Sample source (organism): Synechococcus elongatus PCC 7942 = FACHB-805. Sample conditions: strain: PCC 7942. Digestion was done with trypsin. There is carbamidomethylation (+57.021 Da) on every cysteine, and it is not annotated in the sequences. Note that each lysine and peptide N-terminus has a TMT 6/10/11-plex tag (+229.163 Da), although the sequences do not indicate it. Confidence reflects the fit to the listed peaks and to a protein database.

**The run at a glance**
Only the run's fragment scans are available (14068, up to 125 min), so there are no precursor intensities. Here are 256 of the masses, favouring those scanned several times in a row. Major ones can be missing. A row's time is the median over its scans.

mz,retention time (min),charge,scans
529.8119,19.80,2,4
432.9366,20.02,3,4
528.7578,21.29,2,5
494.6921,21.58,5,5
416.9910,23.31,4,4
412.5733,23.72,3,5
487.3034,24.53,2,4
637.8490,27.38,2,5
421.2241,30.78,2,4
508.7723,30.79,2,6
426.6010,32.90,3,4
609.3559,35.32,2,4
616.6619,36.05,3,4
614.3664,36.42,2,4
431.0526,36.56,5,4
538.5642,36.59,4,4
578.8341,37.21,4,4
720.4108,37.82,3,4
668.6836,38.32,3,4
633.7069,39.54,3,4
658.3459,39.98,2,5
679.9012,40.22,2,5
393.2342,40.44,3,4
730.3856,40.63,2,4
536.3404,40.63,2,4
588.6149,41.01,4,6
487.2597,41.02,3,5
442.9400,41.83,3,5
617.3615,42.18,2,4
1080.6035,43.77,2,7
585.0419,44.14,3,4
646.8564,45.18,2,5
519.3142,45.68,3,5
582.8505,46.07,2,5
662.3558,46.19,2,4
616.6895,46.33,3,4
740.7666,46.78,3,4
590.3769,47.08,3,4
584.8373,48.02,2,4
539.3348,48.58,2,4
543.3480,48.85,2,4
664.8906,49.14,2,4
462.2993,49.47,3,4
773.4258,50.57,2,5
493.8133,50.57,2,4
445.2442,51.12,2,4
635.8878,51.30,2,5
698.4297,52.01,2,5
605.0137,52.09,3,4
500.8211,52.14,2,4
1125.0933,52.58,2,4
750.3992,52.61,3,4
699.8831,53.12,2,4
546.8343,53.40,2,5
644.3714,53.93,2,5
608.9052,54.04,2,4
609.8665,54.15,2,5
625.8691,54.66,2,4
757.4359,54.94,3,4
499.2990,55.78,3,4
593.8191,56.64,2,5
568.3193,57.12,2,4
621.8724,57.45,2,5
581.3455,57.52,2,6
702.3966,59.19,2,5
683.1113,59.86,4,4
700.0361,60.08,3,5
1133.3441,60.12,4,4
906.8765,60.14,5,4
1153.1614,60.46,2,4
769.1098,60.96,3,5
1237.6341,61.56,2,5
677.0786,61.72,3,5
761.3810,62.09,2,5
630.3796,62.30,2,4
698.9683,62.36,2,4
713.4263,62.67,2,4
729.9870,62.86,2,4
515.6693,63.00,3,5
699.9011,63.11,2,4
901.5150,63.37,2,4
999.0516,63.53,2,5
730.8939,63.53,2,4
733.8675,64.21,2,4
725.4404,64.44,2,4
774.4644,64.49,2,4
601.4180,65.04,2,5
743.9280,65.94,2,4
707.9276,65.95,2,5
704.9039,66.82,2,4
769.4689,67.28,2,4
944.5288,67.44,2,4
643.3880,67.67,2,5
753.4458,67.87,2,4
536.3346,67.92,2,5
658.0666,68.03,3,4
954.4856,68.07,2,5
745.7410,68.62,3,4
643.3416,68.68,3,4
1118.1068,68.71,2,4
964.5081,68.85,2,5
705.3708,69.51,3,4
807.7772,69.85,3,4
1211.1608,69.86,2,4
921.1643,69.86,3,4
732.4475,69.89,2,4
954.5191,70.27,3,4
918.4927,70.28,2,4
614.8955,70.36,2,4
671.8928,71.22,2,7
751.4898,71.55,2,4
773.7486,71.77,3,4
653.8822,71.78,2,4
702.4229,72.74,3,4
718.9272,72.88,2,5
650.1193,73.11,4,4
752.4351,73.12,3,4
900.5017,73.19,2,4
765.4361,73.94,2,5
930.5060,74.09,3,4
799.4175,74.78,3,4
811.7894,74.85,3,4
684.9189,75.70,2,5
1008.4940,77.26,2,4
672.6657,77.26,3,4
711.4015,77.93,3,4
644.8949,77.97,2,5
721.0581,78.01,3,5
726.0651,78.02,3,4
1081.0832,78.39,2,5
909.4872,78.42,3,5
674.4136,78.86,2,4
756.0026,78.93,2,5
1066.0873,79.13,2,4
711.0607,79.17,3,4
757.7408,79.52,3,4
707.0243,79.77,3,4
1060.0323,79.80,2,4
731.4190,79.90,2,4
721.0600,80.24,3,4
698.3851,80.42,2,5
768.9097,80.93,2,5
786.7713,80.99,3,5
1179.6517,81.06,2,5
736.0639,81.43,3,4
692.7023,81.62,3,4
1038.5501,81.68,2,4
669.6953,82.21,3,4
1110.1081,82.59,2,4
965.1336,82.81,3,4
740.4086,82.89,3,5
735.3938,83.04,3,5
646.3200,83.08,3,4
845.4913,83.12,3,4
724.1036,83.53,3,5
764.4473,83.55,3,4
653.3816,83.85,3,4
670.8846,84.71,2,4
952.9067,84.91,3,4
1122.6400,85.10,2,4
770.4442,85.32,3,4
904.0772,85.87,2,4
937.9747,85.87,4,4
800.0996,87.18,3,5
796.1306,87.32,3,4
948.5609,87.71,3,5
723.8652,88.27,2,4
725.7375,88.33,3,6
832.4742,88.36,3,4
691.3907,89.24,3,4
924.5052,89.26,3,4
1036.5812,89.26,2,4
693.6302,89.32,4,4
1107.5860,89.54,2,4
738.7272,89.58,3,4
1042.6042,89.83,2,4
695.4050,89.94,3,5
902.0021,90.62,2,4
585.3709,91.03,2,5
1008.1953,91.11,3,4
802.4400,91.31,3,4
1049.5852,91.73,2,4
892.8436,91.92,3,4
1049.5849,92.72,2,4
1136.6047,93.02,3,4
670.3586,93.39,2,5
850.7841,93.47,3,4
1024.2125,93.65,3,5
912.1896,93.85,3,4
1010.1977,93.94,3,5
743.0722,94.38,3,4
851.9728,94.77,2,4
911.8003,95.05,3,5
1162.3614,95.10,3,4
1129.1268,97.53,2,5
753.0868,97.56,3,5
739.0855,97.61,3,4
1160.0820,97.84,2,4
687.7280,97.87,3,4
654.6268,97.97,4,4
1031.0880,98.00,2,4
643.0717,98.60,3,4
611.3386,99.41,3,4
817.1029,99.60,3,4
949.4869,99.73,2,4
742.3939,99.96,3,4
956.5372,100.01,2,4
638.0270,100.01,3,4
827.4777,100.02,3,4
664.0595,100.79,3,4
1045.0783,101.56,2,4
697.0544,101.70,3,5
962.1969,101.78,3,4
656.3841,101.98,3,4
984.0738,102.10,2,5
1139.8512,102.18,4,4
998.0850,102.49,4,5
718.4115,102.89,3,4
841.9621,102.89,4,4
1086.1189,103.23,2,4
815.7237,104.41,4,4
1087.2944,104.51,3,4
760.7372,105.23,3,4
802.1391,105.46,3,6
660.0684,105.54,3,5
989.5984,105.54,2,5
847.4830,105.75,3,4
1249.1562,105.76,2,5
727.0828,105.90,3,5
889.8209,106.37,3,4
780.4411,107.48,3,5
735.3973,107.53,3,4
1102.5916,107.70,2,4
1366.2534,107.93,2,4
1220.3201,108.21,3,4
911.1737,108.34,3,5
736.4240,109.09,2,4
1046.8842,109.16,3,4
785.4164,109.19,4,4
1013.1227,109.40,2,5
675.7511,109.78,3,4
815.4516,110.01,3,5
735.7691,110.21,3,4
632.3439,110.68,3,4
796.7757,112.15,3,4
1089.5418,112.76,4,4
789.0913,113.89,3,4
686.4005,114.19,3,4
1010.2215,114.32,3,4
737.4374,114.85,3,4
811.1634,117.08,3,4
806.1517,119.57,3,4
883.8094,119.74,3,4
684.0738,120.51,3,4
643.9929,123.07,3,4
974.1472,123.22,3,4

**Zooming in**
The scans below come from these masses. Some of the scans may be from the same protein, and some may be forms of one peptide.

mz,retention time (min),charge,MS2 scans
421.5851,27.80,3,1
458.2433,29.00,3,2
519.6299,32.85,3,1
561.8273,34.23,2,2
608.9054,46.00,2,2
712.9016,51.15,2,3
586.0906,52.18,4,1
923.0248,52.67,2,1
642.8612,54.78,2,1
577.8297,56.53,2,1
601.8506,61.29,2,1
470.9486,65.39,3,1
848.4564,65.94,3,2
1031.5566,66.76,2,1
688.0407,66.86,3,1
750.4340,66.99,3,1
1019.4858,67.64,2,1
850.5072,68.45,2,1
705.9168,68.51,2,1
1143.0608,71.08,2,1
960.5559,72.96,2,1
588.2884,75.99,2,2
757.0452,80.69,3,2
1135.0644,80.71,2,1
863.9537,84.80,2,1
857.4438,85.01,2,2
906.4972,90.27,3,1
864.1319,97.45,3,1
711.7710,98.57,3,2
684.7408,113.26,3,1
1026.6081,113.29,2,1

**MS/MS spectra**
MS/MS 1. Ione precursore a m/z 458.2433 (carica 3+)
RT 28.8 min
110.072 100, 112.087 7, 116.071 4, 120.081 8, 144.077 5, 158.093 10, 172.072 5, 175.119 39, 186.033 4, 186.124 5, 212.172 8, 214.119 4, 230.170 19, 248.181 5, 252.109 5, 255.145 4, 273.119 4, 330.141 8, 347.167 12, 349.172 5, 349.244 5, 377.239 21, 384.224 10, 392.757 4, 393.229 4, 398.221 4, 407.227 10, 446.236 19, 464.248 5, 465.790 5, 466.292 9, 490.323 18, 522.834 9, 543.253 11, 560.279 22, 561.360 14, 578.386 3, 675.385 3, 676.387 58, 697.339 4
Top candidate: FLADHNVGDR
ID confidence: firm, 99%
Source protein: Cytochrome b6-f complex iron-sulfur subunit (petC, Q31NV7)
Labelled peaks: 110.072 imm. H; 676.387 b(4); 175.119 y(1); 560.279 y(5); 377.239 b(1); 446.236 y(4); 230.170 cleaved tag; 490.323 b(2); 561.360 b(3); 347.167 y(3); 543.253 y(5)-NH3; 407.227 b(5)++; 158.093 y(1)-NH3; 120.081 imm. F; 330.141 y(3)-NH3; 112.087 imm. R-NH3; 186.124 int(NV-CO); 349.244 a(1); 349.172 y(6)++; 464.248 b(6)++; 252.109 int(HN); 398.221 b(5)-H2O++; 697.339 y(6); 214.119 int(NV); 273.119 y(2)-NH3

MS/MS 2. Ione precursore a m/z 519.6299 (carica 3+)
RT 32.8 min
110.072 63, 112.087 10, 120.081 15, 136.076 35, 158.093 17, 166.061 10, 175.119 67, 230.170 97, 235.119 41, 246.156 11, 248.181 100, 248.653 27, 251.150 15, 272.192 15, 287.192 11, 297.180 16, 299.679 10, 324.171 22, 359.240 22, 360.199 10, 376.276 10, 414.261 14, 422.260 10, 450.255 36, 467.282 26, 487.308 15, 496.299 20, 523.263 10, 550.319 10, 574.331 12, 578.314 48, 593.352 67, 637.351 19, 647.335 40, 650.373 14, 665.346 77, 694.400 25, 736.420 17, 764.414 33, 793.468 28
Top candidate: GYQSVVTPHLAR
ID confidence: firm, 99%
Source protein: Threonine--tRNA ligase (thrS, Q31JY3)
Labelled peaks: 230.170 cleaved tag; 665.346 b(4); 175.119 y(1); 593.352 y(5); 110.072 imm. H; 578.314 b(3); 235.119 int(PH); 647.335 b(4)-H2O; 450.255 b(2); 136.076 imm. Y; 764.414 b(5); 793.468 y(7); 248.653 y(4)++; 694.400 y(6); 359.240 y(3); 496.299 y(4); 637.351 a(4); 158.093 y(1)-NH3; 736.420 a(5); 297.180 y(5)++; 251.150 int(HL); 246.156 y(2); 287.192 b(1); 422.260 a(2); 112.087 imm. R-NH3; 550.319 a(3)

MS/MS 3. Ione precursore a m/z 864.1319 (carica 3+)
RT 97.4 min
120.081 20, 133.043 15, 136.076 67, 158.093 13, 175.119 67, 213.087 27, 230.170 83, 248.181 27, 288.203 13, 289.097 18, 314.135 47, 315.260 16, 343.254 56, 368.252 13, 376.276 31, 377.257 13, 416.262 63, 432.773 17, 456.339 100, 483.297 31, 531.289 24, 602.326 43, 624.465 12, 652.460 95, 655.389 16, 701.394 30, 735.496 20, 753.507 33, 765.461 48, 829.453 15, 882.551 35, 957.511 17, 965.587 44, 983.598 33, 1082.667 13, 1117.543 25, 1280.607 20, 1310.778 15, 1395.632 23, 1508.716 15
Top candidate: LLPVTETVLDYCQQVADQLR
ID confidence: firm, 99%
Source protein: Threonine--tRNA ligase (thrS, Q31JY3)
Labelled peaks: 456.339 b(2); 652.460 b(4); 230.170 cleaved tag; 136.076 imm. Y; 175.119 y(1); 416.262 y(3); 343.254 b(1); 965.587 b(7)-H2O; 602.326 y(5); 882.551 b(6); 983.598 b(7); 753.507 b(5); 701.394 y(6); 1117.543 y(9); 531.289 y(4); 1395.632 y(11); 735.496 b(5)-H2O; 1280.607 y(10); 289.097 int(CQ); 957.511 y(8); 315.260 a(1); 1508.716 y(12); 829.453 y(7); 1310.778 b(10); 133.043 imm. C(cam); 288.203 y(2); 1082.667 b(8); 158.093 y(1)-NH3; 624.465 a(4)

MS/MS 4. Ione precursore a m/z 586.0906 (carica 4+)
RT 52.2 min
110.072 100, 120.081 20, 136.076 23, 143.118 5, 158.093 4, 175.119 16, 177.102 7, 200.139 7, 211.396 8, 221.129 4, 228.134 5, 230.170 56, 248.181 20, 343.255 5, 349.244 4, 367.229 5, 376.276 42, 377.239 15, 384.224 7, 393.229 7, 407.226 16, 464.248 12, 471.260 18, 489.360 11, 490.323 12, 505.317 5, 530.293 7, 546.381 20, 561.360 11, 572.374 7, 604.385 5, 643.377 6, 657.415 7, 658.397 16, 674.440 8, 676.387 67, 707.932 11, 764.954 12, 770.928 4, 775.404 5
Relative to scan 1, this peptide measures about 968.63 Da heavier. Recurring here: scan 1's b(1), b(2), b(3), b(4), b(5)++ and b(6)++.
Top candidate: FLADHNVGDRTLVQGLK
ID confidence: firm, 99%
Source protein: Cytochrome b6-f complex iron-sulfur subunit (petC, Q31NV7)
Labelled peaks: 110.072 imm. H; 676.387 b(4); 230.170 cleaved tag; 376.276 y(1); 546.381 y(3); 120.081 imm. F; 407.226 b(5)++; 658.397 y(10)++; 377.239 b(1); 764.954 y(12)++; 464.248 b(6)++; 490.323 b(2); 707.932 y(11)++; 489.360 y(2); 561.360 b(3); 674.440 y(4); 657.415 y(4)-NH3; 572.374 y(8)++; 200.139 int(VQ-CO); 228.134 int(VQ); 349.244 a(1)

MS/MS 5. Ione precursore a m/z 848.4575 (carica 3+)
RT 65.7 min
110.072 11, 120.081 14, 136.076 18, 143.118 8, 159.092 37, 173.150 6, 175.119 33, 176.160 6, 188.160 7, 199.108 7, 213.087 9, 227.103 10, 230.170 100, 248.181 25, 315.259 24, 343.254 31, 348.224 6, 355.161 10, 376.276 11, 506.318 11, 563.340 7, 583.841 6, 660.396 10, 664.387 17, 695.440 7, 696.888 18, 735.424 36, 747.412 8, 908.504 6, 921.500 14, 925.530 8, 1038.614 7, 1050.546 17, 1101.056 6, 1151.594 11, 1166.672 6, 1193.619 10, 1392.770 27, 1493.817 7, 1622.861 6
Top candidate: IYGTAWETPEQLTEYKR
ID confidence: firm, 99%
Source protein: Threonine--tRNA ligase (thrS, Q31JY3)
Labelled peaks: 230.170 cleaved tag; 159.092 imm. W; 735.424 b(5); 175.119 y(1); 343.254 b(1); 1392.770 y(9); 315.259 a(1); 696.888 y(9)++; 136.076 imm. Y; 1050.546 b(7); 664.387 b(4); 921.500 b(6); 1151.594 b(8); 506.318 b(2); 355.161 int(PEQ); 227.103 int(PE); 747.412 y(10)++; 925.530 y(5); 1493.817 y(10); 563.340 b(3); 1038.614 y(6); 199.108 int(TP); 695.440 y(3); 583.841 y(7)++; 1166.672 y(7); 1101.056 y(16)++; 1622.861 y(11); 348.224 y(3)++; 908.504 y(5)-NH3

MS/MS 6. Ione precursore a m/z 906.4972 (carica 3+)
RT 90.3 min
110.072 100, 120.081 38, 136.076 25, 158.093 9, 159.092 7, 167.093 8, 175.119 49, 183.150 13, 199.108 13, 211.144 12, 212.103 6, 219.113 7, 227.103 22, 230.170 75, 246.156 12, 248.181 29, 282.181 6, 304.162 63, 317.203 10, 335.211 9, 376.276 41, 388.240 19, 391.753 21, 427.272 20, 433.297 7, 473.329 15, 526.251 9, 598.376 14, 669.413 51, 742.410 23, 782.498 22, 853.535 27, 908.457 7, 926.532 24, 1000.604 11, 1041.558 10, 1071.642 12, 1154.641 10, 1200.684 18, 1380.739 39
Top candidate: SAPLAIAFAEHPEIDAIPILDER
ID confidence: firm, 99%
Source protein: 2-succinyl-5-enolpyruvyl-6-hydroxy-3-cyclohexene-1-carboxylate synthase (menD, Q31NA4)
Labelled peaks: 110.072 imm. H; 230.170 cleaved tag; 304.162 y(2); 669.413 b(5); 175.119 y(1); 1380.739 y(12); 120.081 imm. F; 853.535 b(7); 926.532 y(8); 742.410 y(6); 227.103 int(PE); 782.498 b(6); 388.240 b(2); 1200.684 b(10); 598.376 b(4); 199.108 int(PE-CO); 183.150 int(PL-CO); 211.144 int(PL); 1071.642 b(9); 1000.604 b(8); 317.203 b(1); 1041.558 y(9); 1154.641 y(10); 158.093 y(1)-NH3; 526.251 int(PEIDA); 219.113 int(AF); 282.181 int(APL)

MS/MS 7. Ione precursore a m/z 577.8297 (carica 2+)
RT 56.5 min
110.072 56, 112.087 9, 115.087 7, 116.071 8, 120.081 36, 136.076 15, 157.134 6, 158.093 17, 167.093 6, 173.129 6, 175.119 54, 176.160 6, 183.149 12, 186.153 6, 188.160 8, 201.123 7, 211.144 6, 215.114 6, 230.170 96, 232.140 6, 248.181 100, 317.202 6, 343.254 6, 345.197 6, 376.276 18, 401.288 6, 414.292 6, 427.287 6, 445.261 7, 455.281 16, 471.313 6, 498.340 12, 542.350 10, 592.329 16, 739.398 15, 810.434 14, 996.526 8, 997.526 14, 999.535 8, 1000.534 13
Top candidate: SAGFFALGR
ID confidence: firm, 99%
Source protein: 2-succinyl-5-enolpyruvyl-6-hydroxy-3-cyclohexene-1-carboxylate synthase (menD, Q31NA4)
Labelled peaks: 230.170 cleaved tag; 175.119 y(1); 120.081 imm. F; 158.093 y(1)-NH3; 592.329 b(4); 739.398 b(5); 810.434 b(6); 112.087 imm. R-NH3; 445.261 b(3); 215.114 y(2)-NH3; 232.140 y(2); 317.202 b(1)

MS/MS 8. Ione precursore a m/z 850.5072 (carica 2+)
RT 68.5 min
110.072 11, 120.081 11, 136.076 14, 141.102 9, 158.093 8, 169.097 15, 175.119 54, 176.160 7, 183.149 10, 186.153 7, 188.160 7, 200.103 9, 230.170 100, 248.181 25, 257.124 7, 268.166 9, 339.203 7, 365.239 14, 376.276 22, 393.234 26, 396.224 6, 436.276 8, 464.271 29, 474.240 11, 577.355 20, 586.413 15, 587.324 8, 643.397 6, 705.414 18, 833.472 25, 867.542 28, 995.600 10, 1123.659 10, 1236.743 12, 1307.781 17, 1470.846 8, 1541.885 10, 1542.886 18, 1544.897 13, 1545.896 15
Top candidate: YALQQPAVQALLR
ID confidence: firm, 99%
Source protein: Glycosyltransferase RgtA/B/C/D-like domain-containing protein (Synpcc7942_0809, Q31Q28)
Labelled peaks: 230.170 cleaved tag; 175.119 y(1); 464.271 b(2); 867.542 y(8); 393.234 b(1); 833.472 b(5); 577.355 b(3); 705.414 b(4); 1307.781 y(12); 169.097 int(PA); 136.076 imm. Y; 365.239 a(1); 1236.743 y(11); 1123.659 y(10); 995.600 y(9); 141.102 int(PA-CO); 200.103 int(QA); 268.166 int(PAV); 158.093 y(1)-NH3; 436.276 a(2); 257.124 int(QQ); 396.224 int(QPAV)

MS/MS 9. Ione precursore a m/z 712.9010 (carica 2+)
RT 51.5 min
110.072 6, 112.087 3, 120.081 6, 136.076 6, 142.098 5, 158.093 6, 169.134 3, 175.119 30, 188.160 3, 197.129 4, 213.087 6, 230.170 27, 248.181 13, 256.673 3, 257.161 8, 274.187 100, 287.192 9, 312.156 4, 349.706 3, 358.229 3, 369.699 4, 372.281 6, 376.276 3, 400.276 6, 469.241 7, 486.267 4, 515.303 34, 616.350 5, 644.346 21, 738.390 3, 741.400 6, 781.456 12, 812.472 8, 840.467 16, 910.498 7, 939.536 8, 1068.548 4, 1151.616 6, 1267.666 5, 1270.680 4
Top candidate: GIDEPVVPDVR
ID confidence: firm, 99%
Source protein: Photosystem II reaction center Psb28 protein (psb28, Q31ML0)
Labelled peaks: 274.187 y(2); 515.303 b(3); 175.119 y(1); 230.170 cleaved tag; 644.346 b(4); 840.467 b(6); 781.456 y(7); 287.192 b(1); 812.472 a(6); 939.536 b(7); 257.161 y(2)-NH3; 910.498 y(8); 469.241 y(4)-NH3; 1151.616 b(9); 741.400 b(5); 213.087 int(PD); 372.281 a(2); 158.093 y(1)-NH3; 400.276 b(2); 616.350 a(4); 486.267 y(4); 197.129 int(PV); 312.156 int(VPD); 169.134 int(PV-CO); 112.087 imm. R-NH3

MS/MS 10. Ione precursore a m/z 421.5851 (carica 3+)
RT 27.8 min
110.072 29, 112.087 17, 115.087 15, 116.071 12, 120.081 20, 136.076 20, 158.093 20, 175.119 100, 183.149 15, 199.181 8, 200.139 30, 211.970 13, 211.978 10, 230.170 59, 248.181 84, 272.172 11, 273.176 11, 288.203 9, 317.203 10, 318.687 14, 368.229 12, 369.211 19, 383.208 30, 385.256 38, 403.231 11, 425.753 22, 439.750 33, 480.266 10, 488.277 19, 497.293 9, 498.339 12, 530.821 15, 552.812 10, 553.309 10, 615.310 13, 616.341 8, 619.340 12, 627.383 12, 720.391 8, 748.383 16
Top candidate: SYRELPIR
ID confidence: firm, 99%
Source protein: Threonine--tRNA ligase (thrS, Q31JY3)
Labelled peaks: 175.119 y(1); 230.170 cleaved tag; 385.256 y(3); 439.750 b(5)++; 383.208 b(4)++; 158.093 y(1)-NH3; 136.076 imm. Y; 488.277 b(6)++; 112.087 imm. R-NH3; 748.383 b(4)-NH3; 318.687 b(3)++; 498.339 y(4); 627.383 y(5); 368.229 y(3)-NH3; 619.340 b(3)-NH3; 480.266 b(2); 317.203 b(1); 288.203 y(2)

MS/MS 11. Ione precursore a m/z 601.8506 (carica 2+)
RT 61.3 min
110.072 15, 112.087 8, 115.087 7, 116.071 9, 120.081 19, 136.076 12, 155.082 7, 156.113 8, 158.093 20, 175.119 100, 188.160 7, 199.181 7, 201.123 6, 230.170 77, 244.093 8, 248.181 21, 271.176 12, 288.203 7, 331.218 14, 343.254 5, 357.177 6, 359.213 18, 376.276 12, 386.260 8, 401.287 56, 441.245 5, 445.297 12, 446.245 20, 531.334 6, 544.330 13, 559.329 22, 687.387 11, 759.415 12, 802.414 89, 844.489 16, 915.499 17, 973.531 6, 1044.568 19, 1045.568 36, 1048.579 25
Top candidate: ESLQDLLR
ID confidence: firm, 99%
Source protein: Diaminopimelate decarboxylase (lysA, Q31RM5)
Labelled peaks: 175.119 y(1); 802.414 b(5); 230.170 cleaved tag; 401.287 y(3); 559.329 b(3); 446.245 b(2); 158.093 y(1)-NH3; 359.213 b(1); 915.499 b(6); 844.489 y(7); 331.218 a(1); 271.176 y(2)-NH3; 687.387 b(4); 244.093 int(QD); 112.087 imm. R-NH3; 288.203 y(2); 531.334 a(3); 201.123 int(SL); 357.177 int(LQD)

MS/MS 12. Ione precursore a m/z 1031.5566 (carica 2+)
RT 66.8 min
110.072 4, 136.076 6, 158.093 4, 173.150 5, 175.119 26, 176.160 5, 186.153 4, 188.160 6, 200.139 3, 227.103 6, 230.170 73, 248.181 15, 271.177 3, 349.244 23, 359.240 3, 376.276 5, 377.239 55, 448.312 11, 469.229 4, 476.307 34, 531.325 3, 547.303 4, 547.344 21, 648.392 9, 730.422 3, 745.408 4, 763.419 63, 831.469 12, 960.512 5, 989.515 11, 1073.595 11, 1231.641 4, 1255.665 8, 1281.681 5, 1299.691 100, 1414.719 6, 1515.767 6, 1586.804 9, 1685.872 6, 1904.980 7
Top candidate: FVATDPELETAQATALR
ID confidence: firm, 99%
Source protein: Outer membrane protein (Synpcc7942_0620, Q31QL7)
Labelled peaks: 1299.691 y(12); 230.170 cleaved tag; 763.419 b(5); 377.239 b(1); 476.307 b(2); 175.119 y(1); 349.244 a(1); 547.344 b(3); 831.469 y(8); 448.312 a(2); 989.515 b(7); 1073.595 y(10); 1586.804 y(15); 648.392 b(4); 1515.767 y(14); 1685.872 y(16); 227.103 int(PE); 1414.719 y(13); 960.512 y(9); 1281.681 y(12)-H2O; 158.093 y(1)-NH3; 1231.641 b(9); 469.229 int(PELE); 745.408 b(5)-H2O; 271.177 y(2)-NH3; 730.422 y(7); 531.325 y(5); 359.240 y(3)

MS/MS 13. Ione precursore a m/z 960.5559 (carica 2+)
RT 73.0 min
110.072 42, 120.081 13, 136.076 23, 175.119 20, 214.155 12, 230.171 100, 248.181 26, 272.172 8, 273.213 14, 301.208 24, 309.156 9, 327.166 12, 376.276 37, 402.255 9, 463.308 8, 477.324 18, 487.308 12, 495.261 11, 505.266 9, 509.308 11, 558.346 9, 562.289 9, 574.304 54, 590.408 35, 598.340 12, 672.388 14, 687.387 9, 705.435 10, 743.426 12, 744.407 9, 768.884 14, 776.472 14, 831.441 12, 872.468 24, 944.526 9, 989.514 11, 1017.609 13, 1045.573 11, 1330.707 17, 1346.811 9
Top candidate: ATGDLGSLTVADLTK
ID confidence: firm, 99%
Source protein: Threonine--tRNA ligase (thrS, Q31JY3)
Labelled peaks: 230.171 cleaved tag; 574.304 b(4); 376.276 y(1); 590.408 y(3); 301.208 b(1); 477.324 y(2); 1330.707 b(12); 273.213 a(1); 776.472 y(5); 831.441 b(7); 1045.573 b(9); 705.435 y(4); 687.387 b(5); 402.255 b(2); 944.526 b(8); 1346.811 y(11); 744.407 b(6)
Likely interfering peptide: SAVANAEHNQGLDPTQLVISQAYADMGPSLKR, charge 4, m/z 960.76; its peaks: 175.119 y(1); 487.308 b(3); 558.346 b(4); 672.388 b(5); 743.426 b(6); 872.468 b(7); 1017.609 y(7)

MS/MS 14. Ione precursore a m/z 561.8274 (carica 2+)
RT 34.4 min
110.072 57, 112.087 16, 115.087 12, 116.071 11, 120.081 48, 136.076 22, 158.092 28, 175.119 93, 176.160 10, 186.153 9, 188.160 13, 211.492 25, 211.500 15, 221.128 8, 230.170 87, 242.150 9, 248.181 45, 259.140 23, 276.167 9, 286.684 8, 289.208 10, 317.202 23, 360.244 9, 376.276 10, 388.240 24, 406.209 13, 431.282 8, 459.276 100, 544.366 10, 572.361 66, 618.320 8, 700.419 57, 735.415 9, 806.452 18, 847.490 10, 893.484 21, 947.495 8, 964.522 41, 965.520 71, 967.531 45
Top candidate: SAAIQFTR
ID confidence: firm, 99%
Source protein: Photosystem II reaction center Psb28 protein (psb28, Q31ML0)
Labelled peaks: 459.276 b(3); 175.119 y(1); 230.170 cleaved tag; 572.361 b(4); 700.419 b(5); 120.081 imm. F; 158.092 y(1)-NH3; 388.240 b(2); 259.140 y(2)-NH3; 317.202 b(1); 806.452 y(7); 112.087 imm. R-NH3; 406.209 y(3)-NH3; 289.208 a(1); 847.490 b(6); 544.366 a(4); 735.415 y(6); 242.150 int(IQ); 276.167 y(2); 360.244 a(2); 431.282 a(3)

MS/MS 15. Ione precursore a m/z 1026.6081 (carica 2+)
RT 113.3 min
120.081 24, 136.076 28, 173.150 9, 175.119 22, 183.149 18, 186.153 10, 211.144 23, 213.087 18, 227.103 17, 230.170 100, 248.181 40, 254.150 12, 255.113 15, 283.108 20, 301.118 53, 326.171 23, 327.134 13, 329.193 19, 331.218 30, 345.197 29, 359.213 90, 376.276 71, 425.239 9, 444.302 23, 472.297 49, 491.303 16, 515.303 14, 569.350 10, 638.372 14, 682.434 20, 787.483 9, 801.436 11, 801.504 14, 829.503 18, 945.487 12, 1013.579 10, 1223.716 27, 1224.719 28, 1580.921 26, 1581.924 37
Top candidate: ELPLFPLPEVVLFPGR
ID confidence: firm, 99%
Source protein: Peptidase S16, lon-like (Synpcc7942_0882, Q31PV7)
Labelled peaks: 230.170 cleaved tag; 359.213 b(1); 472.297 b(2); 1581.924 y(14) isotope; 331.218 a(1); 1224.719 y(11) isotope; 1223.716 y(11); 1580.921 y(14); 120.081 imm. F; 326.171 int(PEV); 444.302 a(2); 175.119 y(1); 682.434 b(4); 329.193 y(3); 829.503 b(5); 801.504 a(5); 1013.579 y(9); 569.350 b(3); 787.483 y(7); 425.239 int(PEVV)

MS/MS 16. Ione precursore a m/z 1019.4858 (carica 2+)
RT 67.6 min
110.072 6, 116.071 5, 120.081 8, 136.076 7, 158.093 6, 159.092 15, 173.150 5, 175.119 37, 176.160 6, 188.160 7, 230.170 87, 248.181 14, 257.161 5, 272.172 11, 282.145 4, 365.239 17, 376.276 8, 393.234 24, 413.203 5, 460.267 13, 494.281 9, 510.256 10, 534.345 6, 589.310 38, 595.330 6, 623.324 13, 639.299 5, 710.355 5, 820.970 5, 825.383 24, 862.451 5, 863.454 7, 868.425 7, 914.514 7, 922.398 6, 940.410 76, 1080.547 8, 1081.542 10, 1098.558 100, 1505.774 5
Top candidate: YTESDDPPSIDEWVR
ID confidence: firm, 99%
Source protein: Diaminopimelate decarboxylase (lysA, Q31RM5)
Labelled peaks: 1098.558 y(9); 230.170 cleaved tag; 940.410 b(6); 589.310 y(4); 175.119 y(1); 393.234 b(1); 825.383 b(5); 365.239 a(1); 159.092 imm. W; 623.324 b(3); 460.267 y(3); 510.256 int(PPSID); 1081.542 y(9)-NH3; 494.281 b(2); 1080.547 y(9)-H2O; 136.076 imm. Y; 158.093 y(1)-NH3; 922.398 b(6)-H2O; 595.330 a(3); 413.203 int(PSID); 257.161 y(2)-NH3; 710.355 b(4); 639.299 int(PPSIDE); 282.145 int(PPS)

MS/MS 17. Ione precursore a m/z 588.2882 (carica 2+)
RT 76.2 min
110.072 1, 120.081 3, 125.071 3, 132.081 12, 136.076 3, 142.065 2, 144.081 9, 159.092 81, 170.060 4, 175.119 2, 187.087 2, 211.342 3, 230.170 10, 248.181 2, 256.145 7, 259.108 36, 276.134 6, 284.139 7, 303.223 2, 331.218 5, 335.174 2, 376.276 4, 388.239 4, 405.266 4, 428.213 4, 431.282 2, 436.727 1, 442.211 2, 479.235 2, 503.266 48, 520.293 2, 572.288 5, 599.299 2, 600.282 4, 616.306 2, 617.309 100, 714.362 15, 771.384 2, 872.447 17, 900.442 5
Top candidate: TGDNPWWA
ID confidence: firm, 99%
Source protein: Cytochrome b6-f complex iron-sulfur subunit (petC, Q31NV7)
Labelled peaks: 617.309 b(4); 159.092 imm. W; 503.266 b(3); 872.447 a(6); 714.362 b(5); 230.170 cleaved tag; 256.145 int(PW-CO); 284.139 int(PW); 276.134 y(2); 900.442 b(6); 331.218 b(1); 600.282 b(4)-NH3; 388.239 b(2); 599.299 b(4)-H2O; 303.223 a(1)

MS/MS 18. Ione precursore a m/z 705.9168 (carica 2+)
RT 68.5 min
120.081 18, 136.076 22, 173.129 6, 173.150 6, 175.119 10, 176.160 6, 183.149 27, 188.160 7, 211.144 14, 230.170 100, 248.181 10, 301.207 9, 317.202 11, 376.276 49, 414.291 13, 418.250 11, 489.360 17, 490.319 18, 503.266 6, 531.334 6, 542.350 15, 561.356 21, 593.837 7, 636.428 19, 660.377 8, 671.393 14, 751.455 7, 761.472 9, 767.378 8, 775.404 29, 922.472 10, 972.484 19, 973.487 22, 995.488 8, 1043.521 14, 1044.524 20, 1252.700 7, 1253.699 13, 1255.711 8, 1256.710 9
Top candidate: STLEDFLK
ID confidence: firm, 99%
Source protein: Threonine--tRNA ligase (thrS, Q31JY3)
Labelled peaks: 230.170 cleaved tag; 376.276 y(1); 775.404 b(5); 636.428 y(3); 120.081 imm. F; 489.360 y(2); 317.202 b(1); 418.250 b(2); 922.472 b(6); 660.377 b(4); 751.455 y(4); 531.334 b(3)
Likely interfering peptide: ALQEADDAPIVSLANK, charge 3, m/z 705.07; its peaks: 414.291 b(2); 490.319 y(2); 542.350 b(3); 561.356 y(3); 671.393 b(4); 761.472 y(5); 972.484 b(7); 1043.521 b(8)

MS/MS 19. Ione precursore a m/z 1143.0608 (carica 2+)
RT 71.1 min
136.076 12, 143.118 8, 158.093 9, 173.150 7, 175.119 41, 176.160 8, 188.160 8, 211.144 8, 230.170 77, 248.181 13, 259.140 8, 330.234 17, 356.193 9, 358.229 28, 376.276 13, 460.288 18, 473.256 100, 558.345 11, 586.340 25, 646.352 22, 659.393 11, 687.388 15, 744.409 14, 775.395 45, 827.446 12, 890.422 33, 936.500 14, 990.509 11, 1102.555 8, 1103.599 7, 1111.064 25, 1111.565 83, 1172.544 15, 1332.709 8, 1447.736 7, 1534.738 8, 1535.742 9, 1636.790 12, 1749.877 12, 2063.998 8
Top candidate: QDITGM[Oxidation]YLLDDEGELATR
ID confidence: firm, 99%
Source protein: Photosystem II reaction center Psb28 protein (psb28, Q31ML0)
Labelled peaks: 473.256 b(2); 230.170 cleaved tag; 775.395 y(7); 175.119 y(1); 890.422 y(8); 358.229 b(1); 1111.064 parent-CH4SO++; 586.340 b(3); 646.352 y(6); 460.288 y(4); 330.234 a(1); 687.388 b(4); 744.409 b(5); 136.076 imm. Y; 827.446 b(6)-CH4SO; 558.345 a(3); 659.393 a(4); 990.509 b(7)-CH4SO; 1535.742 y(14)-CH4SO isotope; 158.093 y(1)-NH3; 259.140 y(2)-NH3; 1534.738 y(14)-CH4SO; 1103.599 b(8)-CH4SO

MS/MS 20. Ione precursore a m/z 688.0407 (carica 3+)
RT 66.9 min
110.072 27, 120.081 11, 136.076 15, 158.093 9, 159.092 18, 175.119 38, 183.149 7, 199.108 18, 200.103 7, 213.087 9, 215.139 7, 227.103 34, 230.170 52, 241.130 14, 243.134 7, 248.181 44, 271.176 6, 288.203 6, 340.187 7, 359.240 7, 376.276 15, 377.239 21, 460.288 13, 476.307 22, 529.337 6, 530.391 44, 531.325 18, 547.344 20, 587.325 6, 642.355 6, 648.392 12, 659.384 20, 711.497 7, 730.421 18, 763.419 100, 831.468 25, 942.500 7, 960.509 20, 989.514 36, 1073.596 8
Same neutral mass as scan 12, at another charge and at about the same time. Recurring here: that scan's b(7), y(1), y(3), y(5), y(7), y(8), y(9) and y(10).
Top candidate: FVATDPELETAQATALR
ID confidence: firm, 99%
Source protein: Outer membrane protein (Synpcc7942_0620, Q31QL7)
Labelled peaks: 763.419 b(5); 230.170 cleaved tag; 175.119 y(1); 989.514 b(7); 227.103 int(PE); 831.468 y(8); 476.307 b(2); 377.239 b(1); 960.509 y(9); 659.384 y(6); 547.344 b(3); 730.421 y(7); 199.108 int(PE-CO); 531.325 y(5); 460.288 y(4); 648.392 b(4); 120.081 imm. F; 158.093 y(1)-NH3; 213.087 int(DP); 1073.596 y(10); 942.500 y(9)-H2O; 243.134 int(EL); 340.187 int(PEL); 359.240 y(3); 200.103 int(AQ); 215.139 int(EL-CO); 288.203 y(2); 529.337 b(3)-H2O; 271.176 y(2)-NH3; 642.355 y(6)-NH3

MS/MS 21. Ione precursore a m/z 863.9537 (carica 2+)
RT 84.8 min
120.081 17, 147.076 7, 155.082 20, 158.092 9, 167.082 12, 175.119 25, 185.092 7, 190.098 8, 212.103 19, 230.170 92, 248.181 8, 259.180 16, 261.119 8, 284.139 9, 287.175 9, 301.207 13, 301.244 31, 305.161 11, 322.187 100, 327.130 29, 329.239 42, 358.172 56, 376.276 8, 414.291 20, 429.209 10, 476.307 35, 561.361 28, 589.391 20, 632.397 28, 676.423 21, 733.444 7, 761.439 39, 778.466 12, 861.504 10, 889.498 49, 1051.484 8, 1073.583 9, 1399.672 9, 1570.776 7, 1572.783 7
Top candidate: VFLSPWTETDFR
ID confidence: firm, 99%
Source protein: Cytochrome b6-f complex iron-sulfur subunit (petC, Q31NV7)
Labelled peaks: 322.187 y(2); 230.170 cleaved tag; 329.239 b(1); 476.307 b(2); 301.244 a(1); 175.119 y(1); 676.423 b(4); 589.391 b(3); 120.081 imm. F; 305.161 y(2)-NH3; 158.092 y(1)-NH3; 1051.484 y(8)

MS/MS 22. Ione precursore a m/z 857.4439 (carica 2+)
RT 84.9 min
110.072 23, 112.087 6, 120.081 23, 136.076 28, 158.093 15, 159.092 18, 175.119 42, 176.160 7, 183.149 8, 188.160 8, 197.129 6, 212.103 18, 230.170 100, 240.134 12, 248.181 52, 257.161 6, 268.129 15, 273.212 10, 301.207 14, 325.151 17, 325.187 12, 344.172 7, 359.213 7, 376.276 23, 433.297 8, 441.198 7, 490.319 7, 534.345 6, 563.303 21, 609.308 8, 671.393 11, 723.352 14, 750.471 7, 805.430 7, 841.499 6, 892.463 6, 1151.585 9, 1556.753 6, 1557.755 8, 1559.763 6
Top candidate: AFDLESVAGAYWR
ID confidence: firm, 99%
Source protein: Threonine--tRNA ligase (thrS, Q31JY3)
Labelled peaks: 230.170 cleaved tag; 175.119 y(1); 136.076 imm. Y; 120.081 imm. F; 563.303 b(3); 159.092 imm. W; 158.093 y(1)-NH3; 301.207 b(1); 723.352 y(6); 273.212 a(1); 1151.585 y(10); 344.172 y(2)-NH3; 805.430 b(5); 892.463 b(6); 112.087 imm. R-NH3

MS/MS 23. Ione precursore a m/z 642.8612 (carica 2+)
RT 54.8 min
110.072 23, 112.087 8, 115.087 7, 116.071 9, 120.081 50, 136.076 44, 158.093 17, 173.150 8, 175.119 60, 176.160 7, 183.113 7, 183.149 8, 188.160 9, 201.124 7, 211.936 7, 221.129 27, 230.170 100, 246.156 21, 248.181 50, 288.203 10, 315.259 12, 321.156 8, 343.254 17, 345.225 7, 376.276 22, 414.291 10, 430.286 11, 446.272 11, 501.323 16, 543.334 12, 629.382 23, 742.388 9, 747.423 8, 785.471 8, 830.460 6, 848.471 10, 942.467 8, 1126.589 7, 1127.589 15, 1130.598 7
Top candidate: LAEFGTVYR
ID confidence: firm, 99%
Source protein: Threonine--tRNA ligase (thrS, Q31JY3)
Labelled peaks: 230.170 cleaved tag; 175.119 y(1); 120.081 imm. F; 136.076 imm. Y; 158.093 y(1)-NH3; 343.254 b(1); 543.334 b(3); 315.259 a(1); 414.291 b(2); 848.471 b(6); 742.388 y(6); 321.156 y(2)-NH3; 942.467 y(8); 747.423 b(5); 112.087 imm. R-NH3; 830.460 b(6)-H2O

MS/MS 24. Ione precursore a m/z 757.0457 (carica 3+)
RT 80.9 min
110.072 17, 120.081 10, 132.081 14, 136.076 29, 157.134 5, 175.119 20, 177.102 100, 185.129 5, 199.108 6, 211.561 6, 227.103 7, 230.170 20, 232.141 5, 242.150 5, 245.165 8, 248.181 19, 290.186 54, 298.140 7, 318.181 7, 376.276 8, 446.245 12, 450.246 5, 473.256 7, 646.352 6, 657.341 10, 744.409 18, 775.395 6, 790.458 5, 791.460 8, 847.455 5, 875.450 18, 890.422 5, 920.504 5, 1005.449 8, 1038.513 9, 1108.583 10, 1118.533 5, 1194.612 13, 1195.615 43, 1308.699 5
Relative to scan 19, this peptide measures about 15.99 Da lighter. The peaks in common include that scan's b(2), b(5), y(1), y(6), y(7) and y(8).
Top candidate: QDITGMYLLDDEGELATR
ID confidence: firm, 99%
Source protein: Photosystem II reaction center Psb28 protein (psb28, Q31ML0)
Labelled peaks: 136.076 imm. Y; 230.170 cleaved tag; 175.119 y(1); 875.450 b(6); 744.409 b(5); 1038.513 b(7); 1005.449 y(9); 473.256 b(2); 646.352 y(6); 775.395 y(7); 847.455 a(6); 890.422 y(8); 1118.533 y(10)

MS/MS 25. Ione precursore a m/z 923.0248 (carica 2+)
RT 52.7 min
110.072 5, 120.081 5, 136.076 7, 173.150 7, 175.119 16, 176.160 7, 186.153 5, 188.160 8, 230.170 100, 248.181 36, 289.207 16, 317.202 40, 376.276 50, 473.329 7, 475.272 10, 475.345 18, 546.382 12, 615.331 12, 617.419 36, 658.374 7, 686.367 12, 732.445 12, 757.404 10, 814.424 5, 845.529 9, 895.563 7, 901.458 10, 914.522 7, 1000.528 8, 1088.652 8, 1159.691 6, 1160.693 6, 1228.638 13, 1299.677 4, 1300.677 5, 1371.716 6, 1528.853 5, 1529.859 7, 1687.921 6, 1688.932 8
Top candidate: SPSNAAGSVIDAAVK
ID confidence: firm, 99%
Source protein: Outer membrane protein (Synpcc7942_0620, Q31QL7)
Labelled peaks: 230.170 cleaved tag; 376.276 y(1); 317.202 b(1); 617.419 y(4); 475.345 y(2); 289.207 a(1); 1228.638 b(11); 615.331 b(4); 686.367 b(5); 546.382 y(3); 732.445 y(5); 901.458 b(8); 757.404 b(6); 845.529 y(6); 1000.528 b(9); 1088.652 y(9); 914.522 parent-NH3++; 1529.859 y(14) isotope; 658.374 a(5); 1160.693 y(10) isotope; 1159.691 y(10); 1528.853 y(14); 1300.677 b(12) isotope; 814.424 b(7); 1299.677 b(12)

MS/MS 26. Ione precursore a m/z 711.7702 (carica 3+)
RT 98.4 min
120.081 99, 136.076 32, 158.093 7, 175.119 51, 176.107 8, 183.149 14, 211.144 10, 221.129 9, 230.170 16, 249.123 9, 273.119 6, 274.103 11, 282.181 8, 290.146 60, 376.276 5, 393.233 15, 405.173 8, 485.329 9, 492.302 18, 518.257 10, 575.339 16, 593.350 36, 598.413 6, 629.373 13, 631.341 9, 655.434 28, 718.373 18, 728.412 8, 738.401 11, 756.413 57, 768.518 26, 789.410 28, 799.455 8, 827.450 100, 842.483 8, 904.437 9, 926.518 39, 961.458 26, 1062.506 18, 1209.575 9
Top candidate: ALALGLPIAELNVGGGLGIR
ID confidence: good, 90%
Source protein: Diaminopimelate decarboxylase (lysA, Q31RM5)
Labelled peaks: 175.119 y(1); 655.434 b(5); 768.518 b(6); 230.170 cleaved tag; 629.373 y(7); 485.329 b(3); 842.483 y(9); 158.093 y(1)-NH3; 598.413 b(4)
Likely interfering peptide: YVTYAVFTGDASILDDR, charge 3, m/z 712.37; its peaks: 290.146 y(2); 405.173 y(3); 492.302 b(2); 518.257 y(4); 593.350 b(3); 631.341 y(5); 718.373 y(6); 756.413 b(4); 789.410 y(7); 827.450 b(5); 904.437 y(8); 926.518 b(6); 961.458 y(9); 1062.506 y(10); 1209.575 y(11)

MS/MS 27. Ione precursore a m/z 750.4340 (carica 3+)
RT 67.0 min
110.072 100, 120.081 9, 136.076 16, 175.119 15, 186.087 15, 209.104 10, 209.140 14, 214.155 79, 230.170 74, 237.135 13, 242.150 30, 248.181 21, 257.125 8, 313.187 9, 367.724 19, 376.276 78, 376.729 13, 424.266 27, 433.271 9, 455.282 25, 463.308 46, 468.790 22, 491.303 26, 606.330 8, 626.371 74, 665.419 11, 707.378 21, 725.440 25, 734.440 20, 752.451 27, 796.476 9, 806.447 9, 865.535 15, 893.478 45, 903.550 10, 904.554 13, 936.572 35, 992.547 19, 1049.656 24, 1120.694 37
Top candidate: GPAPLSLALAHVSVTDDK
ID confidence: firm, 99%
Source protein: Cytochrome b6-f complex iron-sulfur subunit (petC, Q31NV7)
Labelled peaks: 110.072 imm. H; 376.276 y(1); 230.170 cleaved tag; 893.478 y(6); 1120.694 b(10); 936.572 b(8); 752.451 b(6); 491.303 y(2); 455.282 b(3); 1049.656 b(9); 707.378 y(4); 734.440 b(6)-H2O; 992.547 y(7); 865.535 b(7); 209.140 int(HV-CO); 237.135 int(HV); 665.419 b(5); 209.104 int(AH); 806.447 y(5); 606.330 y(3)

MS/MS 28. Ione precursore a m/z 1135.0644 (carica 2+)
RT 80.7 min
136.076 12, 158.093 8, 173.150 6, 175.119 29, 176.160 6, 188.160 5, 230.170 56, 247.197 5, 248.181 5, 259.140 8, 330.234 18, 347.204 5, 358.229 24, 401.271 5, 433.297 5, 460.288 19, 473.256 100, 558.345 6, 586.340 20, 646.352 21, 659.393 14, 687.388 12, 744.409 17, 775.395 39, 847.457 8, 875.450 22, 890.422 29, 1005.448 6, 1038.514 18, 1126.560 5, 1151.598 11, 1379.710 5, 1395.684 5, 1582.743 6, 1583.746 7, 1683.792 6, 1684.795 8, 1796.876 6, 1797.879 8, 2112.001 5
Same neutral mass as scan 24, at another charge and at about the same time. Shared peaks include that scan's b(5), b(6), b(7), y(1), y(6), y(7), y(8) and y(9).
Top candidate: QDITGMYLLDDEGELATR
ID confidence: firm, 99%
Source protein: Photosystem II reaction center Psb28 protein (psb28, Q31ML0)
Labelled peaks: 473.256 b(2); 230.170 cleaved tag; 775.395 y(7); 890.422 y(8); 175.119 y(1); 358.229 b(1); 875.450 b(6); 646.352 y(6); 586.340 b(3); 460.288 y(4); 330.234 a(1); 1038.514 b(7); 744.409 b(5); 659.393 a(4); 136.076 imm. Y; 687.388 b(4); 1151.598 b(8); 1797.879 y(16) isotope; 1684.795 y(15) isotope; 847.457 a(6); 158.093 y(1)-NH3; 259.140 y(2)-NH3; 1583.746 y(14) isotope; 558.345 a(3); 1683.792 y(15); 1582.743 y(14); 1005.448 y(9); 1796.876 y(16); 1379.710 b(10); 347.204 y(3); 1126.560 parent-NH3++

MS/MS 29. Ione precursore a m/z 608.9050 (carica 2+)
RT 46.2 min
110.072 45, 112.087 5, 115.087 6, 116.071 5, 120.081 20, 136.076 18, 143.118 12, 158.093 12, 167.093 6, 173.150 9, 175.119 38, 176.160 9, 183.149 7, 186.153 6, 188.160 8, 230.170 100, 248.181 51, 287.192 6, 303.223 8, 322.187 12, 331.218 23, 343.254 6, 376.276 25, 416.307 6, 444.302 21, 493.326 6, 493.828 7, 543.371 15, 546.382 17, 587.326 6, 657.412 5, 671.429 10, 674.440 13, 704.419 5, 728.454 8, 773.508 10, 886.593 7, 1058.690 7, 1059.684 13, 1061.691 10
Against scan 4, this peptide measures about 1124.54 Da lighter. Recurring here: scan 4's y(1), y(3) and y(4).
Top candidate: TLVQGLK
ID confidence: firm, 99%
Source protein: Cytochrome b6-f complex iron-sulfur subunit (petC, Q31NV7)
Labelled peaks: 230.170 cleaved tag; 376.276 y(1); 331.218 b(1); 444.302 b(2); 546.382 y(3); 543.371 b(3); 674.440 y(4); 671.429 b(4); 773.508 y(5); 303.223 a(1); 728.454 b(5); 886.593 y(6); 416.307 a(2); 657.412 y(4)-NH3

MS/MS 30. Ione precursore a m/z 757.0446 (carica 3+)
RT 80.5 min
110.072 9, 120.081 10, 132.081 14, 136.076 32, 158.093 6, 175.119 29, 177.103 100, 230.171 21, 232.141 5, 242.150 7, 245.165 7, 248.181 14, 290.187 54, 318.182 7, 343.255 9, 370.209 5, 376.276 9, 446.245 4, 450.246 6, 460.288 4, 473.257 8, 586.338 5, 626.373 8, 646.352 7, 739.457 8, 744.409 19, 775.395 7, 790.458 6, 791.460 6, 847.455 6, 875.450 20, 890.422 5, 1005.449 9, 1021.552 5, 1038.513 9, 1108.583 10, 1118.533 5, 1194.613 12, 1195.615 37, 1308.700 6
Same neutral mass as scan 28, at another charge and at about the same time. Shared peaks include scan 28's b(6), b(7), y(1), y(4), y(6), y(7), y(8) and y(9).
Top candidate: QDITGMYLLDDEGELATR
ID confidence: firm, 99%
Source protein: Photosystem II reaction center Psb28 protein (psb28, Q31ML0)
Labelled peaks: 136.076 imm. Y; 175.119 y(1); 230.171 cleaved tag; 875.450 b(6); 744.409 b(5); 1038.513 b(7); 1005.449 y(9); 473.257 b(2); 646.352 y(6); 775.395 y(7); 158.093 y(1)-NH3; 847.455 a(6); 1118.533 y(10); 890.422 y(8); 586.338 b(3); 460.288 y(4)

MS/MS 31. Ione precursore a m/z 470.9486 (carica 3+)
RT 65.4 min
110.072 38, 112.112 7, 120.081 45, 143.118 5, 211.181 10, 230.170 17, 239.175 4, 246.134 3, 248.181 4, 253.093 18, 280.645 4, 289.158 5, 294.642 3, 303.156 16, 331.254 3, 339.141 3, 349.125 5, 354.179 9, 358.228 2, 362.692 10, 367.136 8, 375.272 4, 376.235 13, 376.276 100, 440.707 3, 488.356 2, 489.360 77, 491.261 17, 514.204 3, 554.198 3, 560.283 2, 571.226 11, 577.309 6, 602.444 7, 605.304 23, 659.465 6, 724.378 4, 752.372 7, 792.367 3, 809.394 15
Top candidate: STLEDFLK
ID confidence: fair, 75%
Source protein: Threonine--tRNA ligase (thrS, Q31JY3), if the peptide is right
Labelled peaks: 376.276 y(1); 489.360 y(2); 120.081 imm. F; 230.170 cleaved tag; 376.235 y(4)++

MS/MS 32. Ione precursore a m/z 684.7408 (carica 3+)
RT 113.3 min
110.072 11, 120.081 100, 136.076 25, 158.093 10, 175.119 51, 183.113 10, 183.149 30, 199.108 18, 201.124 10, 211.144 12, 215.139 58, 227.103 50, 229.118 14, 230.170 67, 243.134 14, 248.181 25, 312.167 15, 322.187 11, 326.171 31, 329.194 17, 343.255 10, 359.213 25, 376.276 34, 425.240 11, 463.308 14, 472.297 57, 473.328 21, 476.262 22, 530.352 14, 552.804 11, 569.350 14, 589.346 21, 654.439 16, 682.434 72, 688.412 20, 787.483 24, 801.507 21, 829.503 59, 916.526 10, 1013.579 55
Same neutral mass as scan 15, at another charge and at about the same time. Shared peaks include that scan's b(2), b(3), b(4), b(5), y(1), y(3), y(7) and y(9).
Top candidate: ELPLFPLPEVVLFPGR
ID confidence: firm, 99%
Source protein: Peptidase S16, lon-like (Synpcc7942_0882, Q31PV7)
Labelled peaks: 120.081 imm. F; 682.434 b(4); 230.170 cleaved tag; 829.503 b(5); 472.297 b(2); 1013.579 y(9); 175.119 y(1); 227.103 int(PE); 326.171 int(PEV); 183.149 int(LP-CO); 359.213 b(1); 787.483 y(7); 476.262 y(4); 801.507 a(5); 589.346 y(5); 688.412 y(6); 199.108 int(PE-CO); 329.194 y(3); 654.439 a(4); 312.167 y(3)-NH3; 229.118 int(EV); 569.350 b(3); 211.144 int(LP); 425.240 int(PEVV); 916.526 y(8); 201.124 int(EV-CO); 158.093 y(1)-NH3

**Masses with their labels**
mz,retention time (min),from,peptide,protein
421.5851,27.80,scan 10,SYRELPIR,thrS
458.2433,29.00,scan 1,FLADHNVGDR,petC
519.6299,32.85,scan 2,GYQSVVTPHLAR,thrS
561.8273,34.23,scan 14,SAAIQFTR,psb28
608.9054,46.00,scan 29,TLVQGLK,petC
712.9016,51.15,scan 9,GIDEPVVPDVR,psb28
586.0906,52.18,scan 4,FLADHNVGDRTLVQGLK,petC
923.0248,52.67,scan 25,SPSNAAGSVIDAAVK,Outer membrane protein (Q31QL7)
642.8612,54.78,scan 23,LAEFGTVYR,thrS
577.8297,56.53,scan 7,SAGFFALGR,menD
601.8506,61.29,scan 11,ESLQDLLR,lysA
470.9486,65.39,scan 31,STLEDFLK (uncertain),"thrS, if the peptide is right"
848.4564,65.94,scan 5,IYGTAWETPEQLTEYKR,thrS
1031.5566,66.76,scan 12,FVATDPELETAQATALR,Outer membrane protein (Q31QL7)
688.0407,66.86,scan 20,FVATDPELETAQATALR,Outer membrane protein (Q31QL7)
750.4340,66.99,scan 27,GPAPLSLALAHVSVTDDK,petC
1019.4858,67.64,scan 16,YTESDDPPSIDEWVR,lysA
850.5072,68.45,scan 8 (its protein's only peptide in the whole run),YALQQPAVQALLR,Glycosyltransferase RgtA/B/C/D-like domain-containing protein (Q31Q28) (rests on one peptide)
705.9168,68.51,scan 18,STLEDFLK,thrS
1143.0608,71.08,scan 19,QDITGM[Oxidation]YLLDDEGELATR,psb28
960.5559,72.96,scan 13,ATGDLGSLTVADLTK,thrS
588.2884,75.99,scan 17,TGDNPWWA,petC
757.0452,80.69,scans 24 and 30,QDITGMYLLDDEGELATR,psb28
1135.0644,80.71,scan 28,QDITGMYLLDDEGELATR,psb28
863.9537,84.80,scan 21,VFLSPWTETDFR,petC
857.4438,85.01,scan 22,AFDLESVAGAYWR,thrS
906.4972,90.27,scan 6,SAPLAIAFAEHPEIDAIPILDER,menD
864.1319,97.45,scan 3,LLPVTETVLDYCQQVADQLR,thrS
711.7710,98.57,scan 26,ALALGLPIAELNVGGGLGIR,lysA
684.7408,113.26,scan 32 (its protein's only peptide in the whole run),ELPLFPLPEVVLFPGR,"Peptidase S16, lon-like (Q31PV7) (rests on one peptide)"
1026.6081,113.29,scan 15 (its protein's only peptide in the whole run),ELPLFPLPEVVLFPGR,"Peptidase S16, lon-like (Q31PV7) (rests on one peptide)"

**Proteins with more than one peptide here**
- Scans 1, 4, 17, 21, 27 and 29: 6 peptides of Cytochrome b6-f complex iron-sulfur subunit (petC, Q31NV7). These scans cover residues 69-85 and 142-179 of its 179 residues.
- Scans 2, 3, 5, 10, 13, 18, 22 and 23: 8 peptides of Threonine--tRNA ligase (thrS, Q31JY3). These scans cover residues 149-161, 172-188, 230-237, 244-255, 309-325, 509-528 and 577-591 of its 604 residues. Scan 31 may belong here too.
- Scans 6 and 7: 2 peptides of 2-succinyl-5-enolpyruvyl-6-hydroxy-3-cyclohexene-1-carboxylate synthase (menD, Q31NA4). These scans cover residues 44-75 of its 582 residues.
- Scans 9, 14, 19, 24, 28 and 30: 3 peptides of Photosystem II reaction center Psb28 protein (psb28, Q31ML0). These scans cover residues 2-20 and 48-65 of its 112 residues.
- Scans 11, 16 and 26: 3 peptides of Diaminopimelate decarboxylase (lysA, Q31RM5). These scans cover residues 259-293 and 447-454 of its 464 residues.
- Scans 12, 20 and 25: 2 peptides of Outer membrane protein (Synpcc7942_0620, Q31QL7). These scans cover residues 122-136 and 147-163 of its 234 residues.